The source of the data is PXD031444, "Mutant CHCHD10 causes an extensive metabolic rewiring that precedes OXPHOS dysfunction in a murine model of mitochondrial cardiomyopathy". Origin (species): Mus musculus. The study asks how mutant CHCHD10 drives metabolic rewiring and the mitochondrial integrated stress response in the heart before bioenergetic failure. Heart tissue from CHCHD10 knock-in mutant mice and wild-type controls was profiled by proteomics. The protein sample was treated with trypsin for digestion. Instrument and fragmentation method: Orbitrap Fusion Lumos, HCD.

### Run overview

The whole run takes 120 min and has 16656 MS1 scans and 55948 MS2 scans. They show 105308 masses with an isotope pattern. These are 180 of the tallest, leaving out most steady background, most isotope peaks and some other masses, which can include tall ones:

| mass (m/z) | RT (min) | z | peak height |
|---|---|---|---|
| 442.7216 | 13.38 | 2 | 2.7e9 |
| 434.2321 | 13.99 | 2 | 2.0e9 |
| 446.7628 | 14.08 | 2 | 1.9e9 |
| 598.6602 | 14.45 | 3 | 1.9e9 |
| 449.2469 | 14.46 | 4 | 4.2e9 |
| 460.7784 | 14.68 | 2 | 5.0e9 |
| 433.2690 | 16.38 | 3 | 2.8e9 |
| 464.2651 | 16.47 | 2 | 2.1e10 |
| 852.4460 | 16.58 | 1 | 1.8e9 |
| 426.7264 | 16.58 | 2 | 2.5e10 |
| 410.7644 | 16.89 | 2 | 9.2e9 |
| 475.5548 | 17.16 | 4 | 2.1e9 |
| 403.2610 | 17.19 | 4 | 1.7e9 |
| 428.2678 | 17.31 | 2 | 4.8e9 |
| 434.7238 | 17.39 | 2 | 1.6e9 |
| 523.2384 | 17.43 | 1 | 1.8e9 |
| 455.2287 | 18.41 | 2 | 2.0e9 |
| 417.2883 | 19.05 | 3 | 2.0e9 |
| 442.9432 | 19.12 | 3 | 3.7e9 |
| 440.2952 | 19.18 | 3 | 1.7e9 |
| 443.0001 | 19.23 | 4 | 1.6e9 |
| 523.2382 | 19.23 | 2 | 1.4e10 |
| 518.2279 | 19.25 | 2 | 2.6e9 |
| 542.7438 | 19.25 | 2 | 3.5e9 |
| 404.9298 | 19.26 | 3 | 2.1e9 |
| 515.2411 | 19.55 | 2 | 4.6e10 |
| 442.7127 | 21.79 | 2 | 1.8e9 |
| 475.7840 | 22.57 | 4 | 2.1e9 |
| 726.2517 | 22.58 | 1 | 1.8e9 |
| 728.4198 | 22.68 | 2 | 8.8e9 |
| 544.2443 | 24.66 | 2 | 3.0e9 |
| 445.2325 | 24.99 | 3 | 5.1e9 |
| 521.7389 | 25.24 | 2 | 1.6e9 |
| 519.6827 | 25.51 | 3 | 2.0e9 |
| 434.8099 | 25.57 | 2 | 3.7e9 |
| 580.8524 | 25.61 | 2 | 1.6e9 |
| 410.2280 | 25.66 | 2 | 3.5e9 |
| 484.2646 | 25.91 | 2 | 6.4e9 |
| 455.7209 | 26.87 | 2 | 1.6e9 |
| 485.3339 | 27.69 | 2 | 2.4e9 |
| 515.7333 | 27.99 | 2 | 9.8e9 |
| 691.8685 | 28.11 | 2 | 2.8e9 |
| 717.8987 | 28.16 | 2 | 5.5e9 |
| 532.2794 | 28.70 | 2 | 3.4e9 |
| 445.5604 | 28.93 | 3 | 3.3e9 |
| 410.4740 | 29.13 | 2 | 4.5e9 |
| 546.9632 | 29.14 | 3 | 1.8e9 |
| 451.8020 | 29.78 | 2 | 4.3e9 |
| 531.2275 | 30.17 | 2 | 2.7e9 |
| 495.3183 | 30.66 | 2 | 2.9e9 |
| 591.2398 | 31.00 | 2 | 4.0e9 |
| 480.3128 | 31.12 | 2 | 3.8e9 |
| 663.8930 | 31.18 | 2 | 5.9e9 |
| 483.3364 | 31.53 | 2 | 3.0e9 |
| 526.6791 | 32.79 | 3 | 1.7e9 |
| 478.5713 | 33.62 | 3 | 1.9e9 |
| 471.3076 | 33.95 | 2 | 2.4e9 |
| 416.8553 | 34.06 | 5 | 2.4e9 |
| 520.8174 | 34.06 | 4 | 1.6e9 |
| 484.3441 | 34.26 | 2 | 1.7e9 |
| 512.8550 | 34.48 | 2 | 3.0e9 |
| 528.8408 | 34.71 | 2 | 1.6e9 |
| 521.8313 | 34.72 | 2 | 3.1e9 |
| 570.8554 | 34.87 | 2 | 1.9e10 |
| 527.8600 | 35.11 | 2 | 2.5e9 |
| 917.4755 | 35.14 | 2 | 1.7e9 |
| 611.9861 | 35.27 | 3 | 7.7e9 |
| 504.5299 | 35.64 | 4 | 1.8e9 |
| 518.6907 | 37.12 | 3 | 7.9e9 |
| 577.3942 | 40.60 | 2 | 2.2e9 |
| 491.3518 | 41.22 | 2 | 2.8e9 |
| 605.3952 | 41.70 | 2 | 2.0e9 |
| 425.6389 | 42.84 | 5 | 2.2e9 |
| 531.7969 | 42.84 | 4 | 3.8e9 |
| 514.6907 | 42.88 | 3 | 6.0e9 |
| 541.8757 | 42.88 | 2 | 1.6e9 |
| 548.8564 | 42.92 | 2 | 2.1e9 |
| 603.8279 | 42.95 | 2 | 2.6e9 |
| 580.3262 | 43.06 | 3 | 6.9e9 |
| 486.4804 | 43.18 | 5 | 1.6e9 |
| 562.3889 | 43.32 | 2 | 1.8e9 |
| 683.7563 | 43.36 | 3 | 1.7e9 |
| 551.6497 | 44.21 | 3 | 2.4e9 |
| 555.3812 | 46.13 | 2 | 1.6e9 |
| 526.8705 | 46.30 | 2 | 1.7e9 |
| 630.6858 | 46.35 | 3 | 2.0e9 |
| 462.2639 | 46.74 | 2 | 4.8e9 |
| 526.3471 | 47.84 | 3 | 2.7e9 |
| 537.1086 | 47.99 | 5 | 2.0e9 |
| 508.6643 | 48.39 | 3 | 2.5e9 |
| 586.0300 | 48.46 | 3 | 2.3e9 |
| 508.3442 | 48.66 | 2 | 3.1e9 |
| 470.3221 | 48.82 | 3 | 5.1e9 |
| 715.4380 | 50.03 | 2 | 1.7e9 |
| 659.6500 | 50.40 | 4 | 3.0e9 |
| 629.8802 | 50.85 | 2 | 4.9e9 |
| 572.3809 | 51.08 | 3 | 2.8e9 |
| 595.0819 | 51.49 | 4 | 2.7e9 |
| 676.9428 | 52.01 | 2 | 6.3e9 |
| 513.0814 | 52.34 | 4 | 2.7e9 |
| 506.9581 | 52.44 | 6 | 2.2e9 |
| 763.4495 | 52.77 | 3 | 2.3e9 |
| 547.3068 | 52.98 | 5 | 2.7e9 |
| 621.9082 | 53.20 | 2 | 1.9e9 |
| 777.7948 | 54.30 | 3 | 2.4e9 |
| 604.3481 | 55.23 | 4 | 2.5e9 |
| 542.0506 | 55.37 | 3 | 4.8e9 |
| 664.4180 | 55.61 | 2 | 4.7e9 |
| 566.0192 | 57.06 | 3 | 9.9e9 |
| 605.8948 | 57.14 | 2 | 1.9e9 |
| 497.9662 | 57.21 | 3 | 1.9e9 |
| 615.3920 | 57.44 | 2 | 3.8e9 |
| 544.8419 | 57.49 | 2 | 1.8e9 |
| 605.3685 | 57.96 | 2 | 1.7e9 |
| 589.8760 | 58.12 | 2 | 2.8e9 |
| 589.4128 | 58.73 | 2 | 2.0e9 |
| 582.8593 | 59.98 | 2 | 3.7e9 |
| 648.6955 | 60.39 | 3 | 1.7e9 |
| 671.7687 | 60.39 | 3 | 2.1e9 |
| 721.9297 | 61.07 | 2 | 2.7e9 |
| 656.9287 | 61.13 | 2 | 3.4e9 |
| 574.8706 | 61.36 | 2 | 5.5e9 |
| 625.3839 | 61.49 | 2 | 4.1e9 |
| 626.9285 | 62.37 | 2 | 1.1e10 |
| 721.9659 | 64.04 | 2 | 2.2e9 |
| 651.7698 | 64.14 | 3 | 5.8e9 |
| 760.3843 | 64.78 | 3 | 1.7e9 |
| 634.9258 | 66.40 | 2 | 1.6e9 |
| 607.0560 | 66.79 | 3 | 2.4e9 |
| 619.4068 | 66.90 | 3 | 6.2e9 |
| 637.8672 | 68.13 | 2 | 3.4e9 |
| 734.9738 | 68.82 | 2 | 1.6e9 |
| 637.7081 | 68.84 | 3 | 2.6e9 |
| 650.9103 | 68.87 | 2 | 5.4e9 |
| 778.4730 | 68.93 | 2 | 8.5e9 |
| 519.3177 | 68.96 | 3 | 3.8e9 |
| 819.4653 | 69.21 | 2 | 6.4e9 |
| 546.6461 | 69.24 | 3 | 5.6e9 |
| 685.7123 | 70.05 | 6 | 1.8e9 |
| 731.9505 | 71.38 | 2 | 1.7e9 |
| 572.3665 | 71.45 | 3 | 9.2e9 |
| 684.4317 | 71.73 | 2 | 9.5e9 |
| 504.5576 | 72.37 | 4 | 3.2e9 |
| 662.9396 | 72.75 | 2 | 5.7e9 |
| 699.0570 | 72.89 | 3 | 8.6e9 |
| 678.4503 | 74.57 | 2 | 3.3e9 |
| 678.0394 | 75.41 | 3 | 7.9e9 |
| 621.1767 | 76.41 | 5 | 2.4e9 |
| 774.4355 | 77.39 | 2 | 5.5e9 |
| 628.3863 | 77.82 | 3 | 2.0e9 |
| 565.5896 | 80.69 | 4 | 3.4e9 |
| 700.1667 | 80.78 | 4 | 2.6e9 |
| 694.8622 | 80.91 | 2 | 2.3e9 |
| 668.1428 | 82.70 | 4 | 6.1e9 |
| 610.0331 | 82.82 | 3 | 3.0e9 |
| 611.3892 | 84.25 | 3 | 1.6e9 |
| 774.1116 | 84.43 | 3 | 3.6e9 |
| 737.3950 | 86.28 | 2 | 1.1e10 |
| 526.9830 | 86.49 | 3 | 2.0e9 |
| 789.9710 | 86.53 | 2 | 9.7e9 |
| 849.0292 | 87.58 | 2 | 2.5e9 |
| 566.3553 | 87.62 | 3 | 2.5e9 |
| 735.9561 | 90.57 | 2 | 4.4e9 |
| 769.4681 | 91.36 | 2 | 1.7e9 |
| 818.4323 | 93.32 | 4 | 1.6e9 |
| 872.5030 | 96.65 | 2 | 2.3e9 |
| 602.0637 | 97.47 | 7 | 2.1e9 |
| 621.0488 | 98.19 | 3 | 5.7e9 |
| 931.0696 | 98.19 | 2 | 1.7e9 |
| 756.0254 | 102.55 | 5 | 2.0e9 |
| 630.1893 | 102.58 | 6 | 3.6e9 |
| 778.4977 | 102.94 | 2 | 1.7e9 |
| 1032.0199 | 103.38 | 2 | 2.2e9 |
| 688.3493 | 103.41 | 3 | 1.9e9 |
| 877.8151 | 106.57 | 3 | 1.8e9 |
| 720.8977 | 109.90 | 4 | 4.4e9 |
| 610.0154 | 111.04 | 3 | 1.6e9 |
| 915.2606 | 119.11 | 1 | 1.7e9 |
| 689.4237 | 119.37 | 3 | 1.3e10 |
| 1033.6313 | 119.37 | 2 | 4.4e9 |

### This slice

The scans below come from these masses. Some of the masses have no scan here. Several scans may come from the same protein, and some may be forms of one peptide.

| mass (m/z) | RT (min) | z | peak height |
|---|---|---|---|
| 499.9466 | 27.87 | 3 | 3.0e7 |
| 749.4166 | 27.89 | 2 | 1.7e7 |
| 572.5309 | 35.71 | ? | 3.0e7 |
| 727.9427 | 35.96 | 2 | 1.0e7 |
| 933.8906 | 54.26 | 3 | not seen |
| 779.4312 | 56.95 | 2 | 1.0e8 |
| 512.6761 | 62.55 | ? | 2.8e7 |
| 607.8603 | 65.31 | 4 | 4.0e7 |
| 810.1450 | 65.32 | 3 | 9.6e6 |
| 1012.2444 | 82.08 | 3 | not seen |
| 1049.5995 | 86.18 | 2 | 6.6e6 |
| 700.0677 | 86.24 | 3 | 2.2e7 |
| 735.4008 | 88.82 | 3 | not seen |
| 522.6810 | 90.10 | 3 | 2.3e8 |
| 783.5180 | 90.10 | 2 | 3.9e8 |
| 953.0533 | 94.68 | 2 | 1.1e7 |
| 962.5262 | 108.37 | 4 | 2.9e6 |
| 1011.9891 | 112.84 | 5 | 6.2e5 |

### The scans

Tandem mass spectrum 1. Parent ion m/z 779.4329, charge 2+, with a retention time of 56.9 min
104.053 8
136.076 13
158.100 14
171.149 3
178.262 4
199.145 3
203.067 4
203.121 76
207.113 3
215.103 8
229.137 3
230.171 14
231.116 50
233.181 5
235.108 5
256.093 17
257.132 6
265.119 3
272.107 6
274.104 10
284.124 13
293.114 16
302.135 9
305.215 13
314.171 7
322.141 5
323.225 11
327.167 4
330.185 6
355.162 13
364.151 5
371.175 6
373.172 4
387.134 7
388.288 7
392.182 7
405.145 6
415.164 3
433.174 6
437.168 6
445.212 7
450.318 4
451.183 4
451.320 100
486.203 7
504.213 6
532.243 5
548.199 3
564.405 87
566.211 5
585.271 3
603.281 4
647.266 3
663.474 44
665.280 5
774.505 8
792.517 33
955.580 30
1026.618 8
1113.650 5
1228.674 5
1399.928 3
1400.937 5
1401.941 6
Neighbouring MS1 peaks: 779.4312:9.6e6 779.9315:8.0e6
Plausible peptides: {"MVVDSAYEVIK[+304.2071]": 0.99}
Protein: L-lactate dehydrogenase B chain (Ldhb, P16125)
Matched peaks: immonium M 104.053 | immonium Y 136.076 | internal VV-CO 171.149 | internal VV 199.145 | internal DS 203.067 | a2 203.121 | internal AY-CO 207.113 | internal VD 215.103 | b2 231.116 | internal AY 235.108 | internal DSA-H2O 256.093 | internal YE-CO 265.119 | internal DSA 274.104 | internal VDS-H2O 284.124 | internal YE 293.114 | internal VDS 302.135 | whole tag 305.215 | internal VVD 314.171 | internal SAY 322.141 | b3 330.185 | internal AYE 364.151 | internal VDSA 373.172 | internal YEV 392.182 | internal DSAY 437.168 | b4 445.212 | internal SAYE 451.183 | y1 451.320 | b5 532.243 | y2 564.405 | b6-H2O 585.271 | b6 603.281 | y3 663.474 | y4-H2O 774.505 | y4 792.517 | y5 955.580 | y6 1026.618 | y7 1113.650 | y8 1228.674

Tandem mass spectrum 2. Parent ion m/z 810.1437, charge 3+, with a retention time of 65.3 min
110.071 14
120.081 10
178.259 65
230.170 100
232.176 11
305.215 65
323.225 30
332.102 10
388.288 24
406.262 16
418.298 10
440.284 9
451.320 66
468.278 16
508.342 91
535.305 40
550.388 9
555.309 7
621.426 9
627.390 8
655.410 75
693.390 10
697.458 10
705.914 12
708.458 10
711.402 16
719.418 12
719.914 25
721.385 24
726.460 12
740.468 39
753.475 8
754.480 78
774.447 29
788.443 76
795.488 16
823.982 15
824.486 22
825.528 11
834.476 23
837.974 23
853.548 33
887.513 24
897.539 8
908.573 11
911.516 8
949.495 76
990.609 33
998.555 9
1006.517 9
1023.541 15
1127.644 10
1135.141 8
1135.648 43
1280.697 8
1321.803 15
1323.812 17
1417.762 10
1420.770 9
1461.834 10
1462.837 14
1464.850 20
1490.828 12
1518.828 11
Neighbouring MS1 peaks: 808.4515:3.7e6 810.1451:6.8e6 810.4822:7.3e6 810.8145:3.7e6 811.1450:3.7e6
Plausible peptides: {"[+304.2071]-TEWLDGK[+304.2071]HVVFGK[+304.2071]": 0.99}
Protein: Peptidyl-prolyl cis-trans isomerase A (Ppia, P17742)
Matched peaks: immonium H 110.071 | immonium F 120.081 | whole tag 305.215 | b1 406.262 | y1 451.320 | y2 508.342 | b2 535.305 | internal GK[+304.2071]H 627.390 | y3 655.410 | a3 693.390 | b7-NH3++ 711.402 | b7++ 719.914 | b3 721.385 | internal GK[+304.2071]HV 726.460 | y8++ 740.468 | y4 754.480 | b8++ 788.443 | b4 834.476 | b9++ 837.974 | y5 853.548 | b10++ 887.513 | b5 949.495 | y6 990.609 | b6 1006.517

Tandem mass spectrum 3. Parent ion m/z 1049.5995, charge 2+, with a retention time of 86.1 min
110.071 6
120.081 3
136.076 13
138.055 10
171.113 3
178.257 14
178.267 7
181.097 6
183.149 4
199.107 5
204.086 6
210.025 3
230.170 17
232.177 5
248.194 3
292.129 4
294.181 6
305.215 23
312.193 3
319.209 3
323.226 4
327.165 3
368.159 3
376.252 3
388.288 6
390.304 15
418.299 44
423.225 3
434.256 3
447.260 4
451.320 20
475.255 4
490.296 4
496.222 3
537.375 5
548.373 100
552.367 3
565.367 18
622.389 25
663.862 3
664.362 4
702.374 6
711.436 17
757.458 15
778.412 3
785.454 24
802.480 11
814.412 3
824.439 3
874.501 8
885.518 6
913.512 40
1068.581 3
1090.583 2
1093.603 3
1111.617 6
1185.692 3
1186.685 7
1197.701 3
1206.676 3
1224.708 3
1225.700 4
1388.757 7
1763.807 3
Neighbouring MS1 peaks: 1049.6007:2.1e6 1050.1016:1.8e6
Plausible peptides: {"[+304.2071]-LFGYQPTIYYPK[+304.2071]": 0.99}
Protein: NAD(P)H-hydrate epimerase (Naxe, Q8K4Z3)
Matched peaks: immonium F 120.081 | immonium Y 136.076 | internal PT-CO 171.113 | internal PT-H2O 181.097 | internal PT 199.107 | internal YQ 292.129 | internal PTI-H2O 294.181 | whole tag 305.215 | internal PTI 312.193 | internal QPT 327.165 | internal FGY 368.159 | a1 390.304 | b1 418.299 | y1 451.320 | internal PTIY 475.255 | internal FGYQ 496.222 | a2 537.375 | y2 548.373 | b2 565.367 | b3 622.389 | y3 711.436 | a4 757.458 | b4 785.454 | y4 874.501 | a5 885.518 | b5 913.512 | b7-H2O 1093.603 | b7 1111.617 | y7 1185.692 | b8-H2O 1206.676

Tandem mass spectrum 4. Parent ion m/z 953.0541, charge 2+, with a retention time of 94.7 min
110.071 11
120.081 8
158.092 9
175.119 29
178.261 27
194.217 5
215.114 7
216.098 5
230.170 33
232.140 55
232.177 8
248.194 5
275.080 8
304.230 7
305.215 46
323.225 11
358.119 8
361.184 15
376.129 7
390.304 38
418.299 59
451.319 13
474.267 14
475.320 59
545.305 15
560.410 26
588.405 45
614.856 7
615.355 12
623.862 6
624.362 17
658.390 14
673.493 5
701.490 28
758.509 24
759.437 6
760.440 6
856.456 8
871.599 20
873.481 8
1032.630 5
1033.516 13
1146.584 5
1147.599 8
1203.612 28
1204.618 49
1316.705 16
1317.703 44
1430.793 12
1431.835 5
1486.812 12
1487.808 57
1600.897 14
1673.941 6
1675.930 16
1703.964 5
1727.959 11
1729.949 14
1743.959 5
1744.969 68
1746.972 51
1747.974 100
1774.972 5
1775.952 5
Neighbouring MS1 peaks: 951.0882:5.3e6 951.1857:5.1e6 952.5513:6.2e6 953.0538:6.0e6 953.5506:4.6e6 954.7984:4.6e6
Plausible peptides: unknown
Part of the spectrum fits: [+304.2071]-LGILGLC[+57.0215]NTLAIEGR, 2+, precursor 952.55. Ions: y1 175.119 | y2 232.140 | y3 361.184 | y4 474.267 | b2 475.320 | y5 545.305 | b3 588.405 | y6 658.390 | b4 701.490 | b5 758.509 | y7 759.437 | b6 871.599 | y8 873.481 | y9 1033.516 | y11 1203.612 | y12 1316.705 | y14 1486.812

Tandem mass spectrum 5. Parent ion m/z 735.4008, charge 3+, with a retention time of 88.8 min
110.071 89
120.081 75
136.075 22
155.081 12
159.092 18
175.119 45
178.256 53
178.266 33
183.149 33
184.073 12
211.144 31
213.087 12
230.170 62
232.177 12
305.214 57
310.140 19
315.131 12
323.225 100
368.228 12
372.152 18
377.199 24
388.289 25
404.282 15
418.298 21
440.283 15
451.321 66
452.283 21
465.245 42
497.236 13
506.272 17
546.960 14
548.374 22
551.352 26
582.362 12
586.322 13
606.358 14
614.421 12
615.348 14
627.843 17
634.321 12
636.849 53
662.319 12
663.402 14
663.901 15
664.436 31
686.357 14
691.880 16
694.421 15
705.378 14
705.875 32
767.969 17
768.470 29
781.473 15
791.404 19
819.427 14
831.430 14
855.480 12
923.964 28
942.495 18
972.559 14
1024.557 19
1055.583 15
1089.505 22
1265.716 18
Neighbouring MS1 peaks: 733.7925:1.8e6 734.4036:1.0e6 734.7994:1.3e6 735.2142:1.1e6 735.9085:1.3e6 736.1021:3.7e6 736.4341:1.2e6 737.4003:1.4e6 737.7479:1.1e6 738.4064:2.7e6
Plausible peptides: {"[+304.2071]-C[+57.0215]PTQFPLILWHPYAR at M+1": 0.75}
Protein: Protein Niban 2 (Niban2, Q8R1F1), if the peptide is right
Matched peaks: immonium H 110.071 | immonium F 120.081 | immonium Y 136.075 | immonium W 159.092 | y1 175.119 | whole tag 305.214 | b1 465.245 | y4 506.272 | b4 791.404 | y7 942.495 | y8 1055.583 | y10 1265.716

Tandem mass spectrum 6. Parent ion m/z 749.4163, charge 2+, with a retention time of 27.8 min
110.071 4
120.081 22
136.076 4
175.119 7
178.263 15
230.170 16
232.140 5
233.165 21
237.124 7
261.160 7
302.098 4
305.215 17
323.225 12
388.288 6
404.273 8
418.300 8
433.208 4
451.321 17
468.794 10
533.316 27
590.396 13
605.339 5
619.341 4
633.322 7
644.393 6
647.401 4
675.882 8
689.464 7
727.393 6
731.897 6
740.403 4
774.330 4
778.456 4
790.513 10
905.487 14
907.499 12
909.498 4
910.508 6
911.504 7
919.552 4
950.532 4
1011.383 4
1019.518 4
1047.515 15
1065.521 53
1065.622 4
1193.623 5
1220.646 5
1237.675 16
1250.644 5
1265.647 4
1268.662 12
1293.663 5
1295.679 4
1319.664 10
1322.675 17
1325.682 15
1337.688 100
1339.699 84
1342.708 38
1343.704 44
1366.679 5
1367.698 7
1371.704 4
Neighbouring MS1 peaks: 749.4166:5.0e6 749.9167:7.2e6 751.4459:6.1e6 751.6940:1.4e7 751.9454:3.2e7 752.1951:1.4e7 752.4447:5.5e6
Plausible peptides: {"FLGDEETVRK[+304.2071]": 0.99}
Protein: Phosphoglycerate mutase 1 (Pgam1, Q9DBJ1) (or a close relative)
Matched peaks: immonium F 120.081 | a2 233.165 | b2 261.160 | internal GDE 302.098 | whole tag 305.215 | b4 433.208 | y1 451.321 | y5++ 468.794 | y6++ 533.316 | y2-NH3 590.396 | y8++ 619.341 | y9++ 675.882 | y3-NH3 689.464 | b7-H2O 774.330 | y4-NH3 790.513 | y5-NH3 919.552 | a9 1019.518 | b9 1047.515 | y6 1065.622 | y8-NH3 1220.646 | y8 1237.675

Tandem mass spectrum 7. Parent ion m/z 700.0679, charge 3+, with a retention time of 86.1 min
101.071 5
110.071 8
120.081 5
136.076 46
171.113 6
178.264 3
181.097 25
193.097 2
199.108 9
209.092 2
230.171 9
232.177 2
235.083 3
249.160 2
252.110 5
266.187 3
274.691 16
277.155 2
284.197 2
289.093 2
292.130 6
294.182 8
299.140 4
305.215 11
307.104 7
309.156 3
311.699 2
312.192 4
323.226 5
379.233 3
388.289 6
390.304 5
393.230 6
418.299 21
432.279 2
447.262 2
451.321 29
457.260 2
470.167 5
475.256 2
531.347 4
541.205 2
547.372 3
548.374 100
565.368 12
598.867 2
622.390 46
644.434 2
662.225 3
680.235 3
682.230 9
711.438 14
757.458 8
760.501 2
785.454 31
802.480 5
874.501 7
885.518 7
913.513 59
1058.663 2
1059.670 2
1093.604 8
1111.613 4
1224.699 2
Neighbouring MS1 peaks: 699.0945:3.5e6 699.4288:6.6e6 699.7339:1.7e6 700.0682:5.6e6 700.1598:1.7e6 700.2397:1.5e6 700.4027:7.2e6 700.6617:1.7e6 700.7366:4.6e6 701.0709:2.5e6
Same neutral mass as scan 3, in a different charge state and at about the same time. Shared peaks include scan 3's b3, b4, b5, b7, y1, y2, y3 and y4.
Plausible peptides: {"[+304.2071]-LFGYQPTIYYPK[+304.2071]": 0.99}
Protein: NAD(P)H-hydrate epimerase (Naxe, Q8K4Z3)
Matched peaks: immonium Q 101.071 | immonium F 120.081 | immonium Y 136.076 | internal PT-CO 171.113 | internal PT-H2O 181.097 | internal PT 199.108 | internal IY-CO 249.160 | y2++ 274.691 | internal IY 277.155 | internal YQ 292.130 | internal PTI-H2O 294.182 | whole tag 305.215 | internal PTI 312.192 | a1 390.304 | b1 418.299 | y1 451.321 | internal PTIY 475.256 | y2-NH3 531.347 | y2 548.374 | b2 565.368 | b3 622.390 | y3 711.438 | a4 757.458 | b4 785.454 | y4 874.501 | a5 885.518 | b5 913.513 | b7-H2O 1093.604 | b7 1111.613 | b8 1224.699

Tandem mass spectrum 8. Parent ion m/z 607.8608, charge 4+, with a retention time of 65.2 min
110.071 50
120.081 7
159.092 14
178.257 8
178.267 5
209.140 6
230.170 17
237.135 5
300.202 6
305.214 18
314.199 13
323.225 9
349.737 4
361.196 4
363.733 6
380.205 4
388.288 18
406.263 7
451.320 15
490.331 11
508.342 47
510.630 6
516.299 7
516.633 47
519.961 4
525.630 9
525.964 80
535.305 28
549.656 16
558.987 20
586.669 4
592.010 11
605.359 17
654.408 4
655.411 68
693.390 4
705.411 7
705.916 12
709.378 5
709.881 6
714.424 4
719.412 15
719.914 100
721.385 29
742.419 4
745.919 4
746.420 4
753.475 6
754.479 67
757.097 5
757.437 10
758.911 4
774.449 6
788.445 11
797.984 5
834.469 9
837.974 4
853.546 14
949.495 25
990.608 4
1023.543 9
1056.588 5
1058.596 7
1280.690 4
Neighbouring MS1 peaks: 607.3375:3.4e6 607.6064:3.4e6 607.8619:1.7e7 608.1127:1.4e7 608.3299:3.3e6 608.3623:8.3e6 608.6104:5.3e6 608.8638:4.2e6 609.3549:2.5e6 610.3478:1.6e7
The same neutral mass as scan 2, in a different charge state and at about the same time. Recurring here: scan 2's b8++, b9++, y1, y2, y3, y4, y5 and y6.
Plausible peptides: {"[+304.2071]-TEWLDGK[+304.2071]HVVFGK[+304.2071]": 0.99}
Protein: Peptidyl-prolyl cis-trans isomerase A (Ppia, P17742)
Matched peaks: immonium H 110.071 | immonium F 120.081 | immonium W 159.092 | internal HV-CO 209.140 | internal HV 237.135 | whole tag 305.214 | b1 406.263 | y1 451.320 | y2-H2O 490.331 | y2 508.342 | b8+++ 525.964 | b2 535.305 | b9+++ 558.987 | b10+++ 592.010 | internal DGK[+304.2071] 605.359 | y3 655.411 | a3 693.390 | b7++ 719.914 | b3 721.385 | internal DGK[+304.2071]H 742.419 | y4 754.479 | b8++ 788.445 | y9++ 797.984 | b4 834.469 | b9++ 837.974 | y5 853.546 | b5 949.495 | y6 990.608

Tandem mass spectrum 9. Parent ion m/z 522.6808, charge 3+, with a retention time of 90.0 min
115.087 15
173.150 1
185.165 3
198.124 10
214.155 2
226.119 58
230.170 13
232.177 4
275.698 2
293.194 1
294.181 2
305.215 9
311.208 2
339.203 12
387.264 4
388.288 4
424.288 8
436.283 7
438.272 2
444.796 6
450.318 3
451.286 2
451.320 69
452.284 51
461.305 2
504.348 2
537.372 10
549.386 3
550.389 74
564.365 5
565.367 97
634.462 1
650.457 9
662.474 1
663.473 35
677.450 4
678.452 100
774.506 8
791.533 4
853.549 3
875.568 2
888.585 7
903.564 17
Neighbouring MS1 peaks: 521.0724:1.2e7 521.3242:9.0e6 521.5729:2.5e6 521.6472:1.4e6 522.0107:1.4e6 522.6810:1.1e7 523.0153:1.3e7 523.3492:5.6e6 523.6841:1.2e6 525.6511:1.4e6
Plausible peptides: {"[+304.2071]-FIIPQIVK[+304.2071]": 0.99}
Protein: L-lactate dehydrogenase B chain (Ldhb, P16125)
Matched peaks: internal PQ-CO 198.124 | internal PQ 226.119 | y2++ 275.698 | whole tag 305.215 | internal IPQ 339.203 | a1 424.288 | y5-NH3++ 436.283 | internal PQIV 438.272 | y5++ 444.796 | y1 451.320 | b1 452.284 | a2 537.372 | y2 550.389 | b2 565.367 | a3 650.457 | y3 663.473 | b3 678.452 | y4-NH3 774.506 | y4 791.533 | a5 875.568 | y5 888.585 | b5 903.564

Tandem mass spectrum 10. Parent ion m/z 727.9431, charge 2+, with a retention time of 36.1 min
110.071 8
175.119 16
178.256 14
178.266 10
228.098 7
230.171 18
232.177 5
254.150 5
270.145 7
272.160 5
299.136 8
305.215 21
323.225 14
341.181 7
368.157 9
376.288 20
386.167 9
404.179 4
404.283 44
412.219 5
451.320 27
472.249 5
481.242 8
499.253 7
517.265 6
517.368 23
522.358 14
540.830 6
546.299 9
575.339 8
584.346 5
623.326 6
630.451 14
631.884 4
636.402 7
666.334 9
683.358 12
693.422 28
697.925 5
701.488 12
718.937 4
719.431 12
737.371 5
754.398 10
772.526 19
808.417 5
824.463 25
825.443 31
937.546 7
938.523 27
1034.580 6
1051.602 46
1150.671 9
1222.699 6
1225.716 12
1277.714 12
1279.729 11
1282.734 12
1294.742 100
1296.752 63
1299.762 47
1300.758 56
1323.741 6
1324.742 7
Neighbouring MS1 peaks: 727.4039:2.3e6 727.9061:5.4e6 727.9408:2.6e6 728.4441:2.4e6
Plausible peptides: {"[+304.2071]-VLIAAHGNSLR": 0.99}
Protein: Phosphoglycerate mutase 1 (Pgam1, Q9DBJ1) (or a close relative)
Matched peaks: immonium H 110.071 | y1 175.119 | whole tag 305.215 | a1 376.288 | b1 404.283 | y4-NH3 472.249 | b2 517.368 | b8++ 540.830 | y5 546.299 | b9-H2O++ 575.339 | b9++ 584.346 | b3 630.451 | b10-H2O++ 631.884 | y6-NH3 666.334 | y6 683.358 | b4 701.488 | parent-H2O++ 718.937 | parent-NH3++ 719.431 | y7-NH3 737.371 | y7 754.398 | b5 772.526 | y9 938.523 | y10-NH3 1034.580 | y10 1051.602

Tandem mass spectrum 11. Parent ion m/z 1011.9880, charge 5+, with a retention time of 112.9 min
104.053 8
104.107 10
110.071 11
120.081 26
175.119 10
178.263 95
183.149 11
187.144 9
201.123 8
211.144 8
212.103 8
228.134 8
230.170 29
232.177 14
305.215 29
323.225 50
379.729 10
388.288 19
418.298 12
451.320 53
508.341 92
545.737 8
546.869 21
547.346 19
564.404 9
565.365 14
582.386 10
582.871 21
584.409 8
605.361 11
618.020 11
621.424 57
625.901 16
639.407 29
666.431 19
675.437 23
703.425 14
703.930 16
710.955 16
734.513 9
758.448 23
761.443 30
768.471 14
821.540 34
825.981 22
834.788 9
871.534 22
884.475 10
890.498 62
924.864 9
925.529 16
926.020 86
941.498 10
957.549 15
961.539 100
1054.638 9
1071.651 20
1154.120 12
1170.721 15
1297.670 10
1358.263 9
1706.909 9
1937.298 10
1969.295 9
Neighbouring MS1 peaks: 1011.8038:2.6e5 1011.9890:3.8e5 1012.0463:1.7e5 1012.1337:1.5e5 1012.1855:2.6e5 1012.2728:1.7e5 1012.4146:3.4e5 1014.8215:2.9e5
Plausible peptides: {"[+304.2071]-EK[+304.2071]LIASVADDEAAVPNNK[+304.2071]ITVVGVGQVGMAC[+57.0215]AISILGK[+304.2071] at M+1": 0.80, "[+304.2071]-EK[+304.2071]LIASVADDEAAVPN[+0.9840]NK[+304.2071]ITVVGVGQVGMAC[+57.0215]AISILGK[+304.2071]": 0.05}
Protein: L-lactate dehydrogenase B chain (Ldhb, P16125)
Matched peaks, assuming the first: immonium M 104.053 | internal TV 201.123 | internal PN 212.103 | internal QV 228.134 | whole tag 305.215 | y1 451.320 | y2 508.341 | b4++ 546.869 | b5++ 582.386 | y3 621.424 | b6++ 625.901 | b7-H2O++ 666.431 | b7++ 675.437 | b8++ 710.955 | y4 734.513 | internal PNNK[+304.2071] 758.448 | b9++ 768.471 | y5 821.540 | b10++ 825.981 | internal PNNK[+304.2071]I 871.534 | b11++ 890.498 | b12++ 926.020 | b13++ 961.539

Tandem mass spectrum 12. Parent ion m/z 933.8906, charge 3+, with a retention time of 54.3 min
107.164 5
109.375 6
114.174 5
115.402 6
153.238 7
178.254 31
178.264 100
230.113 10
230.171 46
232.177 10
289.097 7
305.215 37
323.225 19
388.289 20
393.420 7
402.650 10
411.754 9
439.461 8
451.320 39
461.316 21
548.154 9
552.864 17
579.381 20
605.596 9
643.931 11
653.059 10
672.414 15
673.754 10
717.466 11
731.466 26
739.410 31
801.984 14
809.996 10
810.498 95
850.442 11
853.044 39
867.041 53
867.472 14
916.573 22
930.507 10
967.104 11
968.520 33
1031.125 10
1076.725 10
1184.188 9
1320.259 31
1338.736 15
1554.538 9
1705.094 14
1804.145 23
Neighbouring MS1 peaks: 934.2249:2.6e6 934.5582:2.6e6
Plausible peptides: {"[+304.2071]-RPNK[+304.2071]PLFTGLVTQC[+57.0215]QK[+304.2071]": 0.99}
Protein: NAD(P)H-hydrate epimerase (Naxe, Q8K4Z3)
Matched peaks: internal TQ 230.113 | internal QC[+57.0215] 289.097 | whole tag 305.215 | y1 451.320 | b1 461.316 | b4++ 552.864 | y2 579.381 | b3 672.414 | b7++ 731.466 | y3 739.410 | b9-NH3++ 801.984 | b9++ 810.498 | y4-NH3 850.442 | b10++ 867.041 | y4 867.472 | b11++ 916.573 | b12++ 967.104 | y5 968.520 | b13++ 1031.125 | y9 1338.736

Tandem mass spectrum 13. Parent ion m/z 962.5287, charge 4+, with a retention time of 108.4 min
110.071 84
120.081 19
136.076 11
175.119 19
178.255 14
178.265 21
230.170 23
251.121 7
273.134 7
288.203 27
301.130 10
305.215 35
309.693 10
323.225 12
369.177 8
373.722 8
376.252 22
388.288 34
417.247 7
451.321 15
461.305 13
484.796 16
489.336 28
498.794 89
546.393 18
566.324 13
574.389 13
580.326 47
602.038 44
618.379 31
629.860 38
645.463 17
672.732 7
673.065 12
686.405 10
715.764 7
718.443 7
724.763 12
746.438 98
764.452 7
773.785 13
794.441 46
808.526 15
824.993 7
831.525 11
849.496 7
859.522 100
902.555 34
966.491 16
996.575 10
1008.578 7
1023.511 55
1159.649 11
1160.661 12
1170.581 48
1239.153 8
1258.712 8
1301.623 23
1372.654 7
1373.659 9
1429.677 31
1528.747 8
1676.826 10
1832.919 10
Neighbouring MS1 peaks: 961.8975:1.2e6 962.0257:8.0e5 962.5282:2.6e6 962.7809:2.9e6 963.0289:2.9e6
Plausible peptides: {"[+304.2071]-ALEQIHYVLK[+304.2071]PDGVFVGAMFGGDTLYELR": 0.99}
Protein: Arginine-hydroxylase NDUFAF5, mitochondrial (Ndufaf5, A2APY7)
Matched peaks: immonium H 110.071 | immonium F 120.081 | immonium Y 136.076 | y1 175.119 | internal HY-CO 273.134 | y2 288.203 | internal HY 301.130 | whole tag 305.215 | internal PDGV 369.177 | b1 376.252 | y3 417.247 | b2 489.336 | b6++ 498.794 | internal LK[+304.2071] 546.393 | b7++ 580.326 | b10+++ 602.038 | b3 618.379 | b8++ 629.860 | internal VLK[+304.2071] 645.463 | b12+++ 672.732 | b12+++ isotope 673.065 | b9++ 686.405 | a4 718.443 | b14+++ 724.763 | b4 746.438 | b15+++ 773.785 | y6 794.441 | internal YVLK[+304.2071] 808.526 | a5 831.525 | b18+++ 849.496 | b5 859.522 | b10++ 902.555 | y8 966.491 | b6 996.575 | y9 1023.511 | b7 1159.649 | b7 isotope 1160.661 | y10 1170.581 | b8 1258.712 | y11 1301.623 | y12 1372.654 | y12 isotope 1373.659 | y13 1429.677 | y14 1528.747

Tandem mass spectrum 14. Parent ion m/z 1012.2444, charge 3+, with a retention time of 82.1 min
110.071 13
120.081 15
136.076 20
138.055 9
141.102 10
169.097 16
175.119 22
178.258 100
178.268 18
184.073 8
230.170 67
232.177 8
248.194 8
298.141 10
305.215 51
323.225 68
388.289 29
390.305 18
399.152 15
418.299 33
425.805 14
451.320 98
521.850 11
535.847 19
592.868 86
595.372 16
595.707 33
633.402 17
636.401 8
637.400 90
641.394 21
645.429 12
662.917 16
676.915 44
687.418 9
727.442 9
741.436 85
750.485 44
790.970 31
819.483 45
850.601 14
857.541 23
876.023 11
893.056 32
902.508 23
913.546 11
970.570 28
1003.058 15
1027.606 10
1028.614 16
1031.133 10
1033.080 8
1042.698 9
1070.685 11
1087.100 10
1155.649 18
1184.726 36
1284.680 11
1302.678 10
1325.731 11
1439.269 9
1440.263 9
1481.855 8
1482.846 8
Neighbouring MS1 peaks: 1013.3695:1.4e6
Plausible peptides: {"[+304.2071]-LK[+304.2071]GYNPAEVGLEGQGYLWK[+304.2071]": 0.99}
Protein: Translation initiation factor eIF2B subunit epsilon (Eif2b5, Q8CHW4)
Matched peaks: immonium Y 136.076 | internal PA-CO 141.102 | internal PA 169.097 | internal PAE 298.141 | whole tag 305.215 | a1 390.305 | b1 418.299 | b2++ 425.805 | y1 451.320 | b4++ 535.847 | b5++ 592.868 | y2 637.400 | b6++ 641.394 | b7++ 676.915 | b8++ 741.436 | y3 750.485 | b9++ 790.970 | b10++ 819.483 | b2 850.601 | b11++ 876.023 | y4 913.546 | y5 970.570 | b14++ 1033.080 | a4 1042.698 | b4 1070.685 | y7 1155.649 | b5 1184.726 | y8 1284.680 | b8 1481.855 | b8 isotope 1482.846

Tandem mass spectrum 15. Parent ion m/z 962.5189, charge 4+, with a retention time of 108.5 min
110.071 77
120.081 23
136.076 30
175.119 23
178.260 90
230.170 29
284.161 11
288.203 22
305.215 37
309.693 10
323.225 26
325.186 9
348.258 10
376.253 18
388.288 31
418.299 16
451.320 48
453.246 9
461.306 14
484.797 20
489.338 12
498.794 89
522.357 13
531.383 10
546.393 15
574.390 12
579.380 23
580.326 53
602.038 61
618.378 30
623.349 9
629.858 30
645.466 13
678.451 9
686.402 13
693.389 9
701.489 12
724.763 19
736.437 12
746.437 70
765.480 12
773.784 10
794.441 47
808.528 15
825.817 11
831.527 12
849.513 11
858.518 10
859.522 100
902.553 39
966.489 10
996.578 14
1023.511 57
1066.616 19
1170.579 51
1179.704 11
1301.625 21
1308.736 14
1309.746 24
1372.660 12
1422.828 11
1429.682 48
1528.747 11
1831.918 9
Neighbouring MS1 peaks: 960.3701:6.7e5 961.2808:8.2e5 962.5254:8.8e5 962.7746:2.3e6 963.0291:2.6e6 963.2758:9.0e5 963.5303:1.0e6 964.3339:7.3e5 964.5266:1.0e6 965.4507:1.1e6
Same precursor as scan 13 and at about the same time. Recurring here: that scan's y6, y8, y9, y10, y11, y12, y13 and y14.
Plausible peptides: {"[+304.2071]-ALEQIHYVLK[+304.2071]PDGVFVGAMFGGDTLYELR": 0.90}
Protein: Arginine-hydroxylase NDUFAF5, mitochondrial (Ndufaf5, A2APY7)
Matched peaks: immonium H 110.071 | immonium F 120.081 | immonium Y 136.076 | y1 175.119 | y2 288.203 | whole tag 305.215 | a1 348.258 | b1 376.253 | b2 489.338 | b6++ 498.794 | internal LK[+304.2071] 546.393 | b7++ 580.326 | b10+++ 602.038 | b3 618.378 | b8++ 629.858 | internal VLK[+304.2071] 645.466 | b9++ 686.402 | y5 693.389 | b14+++ 724.763 | b4 746.437 | b15+++ 773.784 | y6 794.441 | internal YVLK[+304.2071] 808.528 | b17+++ 825.817 | a5 831.527 | b5 859.522 | b10++ 902.553 | y8 966.489 | b6 996.578 | y9 1023.511 | y10 1170.579 | y11 1301.625 | y12 1372.660 | y13 1429.682 | y14 1528.747 | y17 1831.918

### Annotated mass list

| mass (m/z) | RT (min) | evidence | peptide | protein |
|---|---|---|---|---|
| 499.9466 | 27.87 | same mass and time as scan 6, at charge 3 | FLGDEETVRK[+304.2071] | Pgam1 (or a close relative) |
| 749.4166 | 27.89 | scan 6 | FLGDEETVRK[+304.2071] | Pgam1 (or a close relative) |
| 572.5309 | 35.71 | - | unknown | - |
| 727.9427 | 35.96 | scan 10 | [+304.2071]-VLIAAHGNSLR | Pgam1 (or a close relative) |
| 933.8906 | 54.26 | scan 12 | [+304.2071]-RPNK[+304.2071]PLFTGLVTQC[+57.0215]QK[+304.2071] | Naxe |
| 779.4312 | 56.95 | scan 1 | MVVDSAYEVIK[+304.2071] | Ldhb |
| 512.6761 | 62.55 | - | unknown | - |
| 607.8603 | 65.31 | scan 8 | [+304.2071]-TEWLDGK[+304.2071]HVVFGK[+304.2071] | Ppia |
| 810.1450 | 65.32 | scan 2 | [+304.2071]-TEWLDGK[+304.2071]HVVFGK[+304.2071] | Ppia |
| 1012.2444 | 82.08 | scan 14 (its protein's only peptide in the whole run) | [+304.2071]-LK[+304.2071]GYNPAEVGLEGQGYLWK[+304.2071] | Eif2b5 (rests on one peptide) |
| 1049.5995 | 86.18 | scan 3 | [+304.2071]-LFGYQPTIYYPK[+304.2071] | Naxe |
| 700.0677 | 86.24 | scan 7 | [+304.2071]-LFGYQPTIYYPK[+304.2071] | Naxe |
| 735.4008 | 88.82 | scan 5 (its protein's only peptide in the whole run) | [+304.2071]-C[+57.0215]PTQFPLILWHPYAR at M+1 (uncertain) | Niban2, if the peptide is right (rests on one peptide) |
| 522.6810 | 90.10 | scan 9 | [+304.2071]-FIIPQIVK[+304.2071] | Ldhb |
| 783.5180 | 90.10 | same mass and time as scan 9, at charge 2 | [+304.2071]-FIIPQIVK[+304.2071] | Ldhb |
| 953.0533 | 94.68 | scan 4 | unknown | - |
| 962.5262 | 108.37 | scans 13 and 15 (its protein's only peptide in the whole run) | [+304.2071]-ALEQIHYVLK[+304.2071]PDGVFVGAMFGGDTLYELR | Ndufaf5 (rests on one peptide) |
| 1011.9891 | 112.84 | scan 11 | [+304.2071]-EK[+304.2071]LIASVADDEAAVPNNK[+304.2071]ITVVGVGQVGMAC[+57.0215]AISILGK[+304.2071] at M+1 (uncertain) | Ldhb |

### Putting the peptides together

- Scans 1, 9 and 11: 3 peptides of L-lactate dehydrogenase B chain (Ldhb, P16125). These scans cover residues 6-43, 120-127 and 234-244 of its 334 residues.
- Scans 3, 7 and 12: 2 peptides of NAD(P)H-hydrate epimerase (Naxe, Q8K4Z3). These scans cover residues 127-154 of its 282 residues.
- Scans 6 and 10: 2 peptides of Phosphoglycerate mutase 1 (Pgam1, Q9DBJ1). These scans cover residues 181-191 and 232-241 of its 254 residues. Each could also come from a close relative.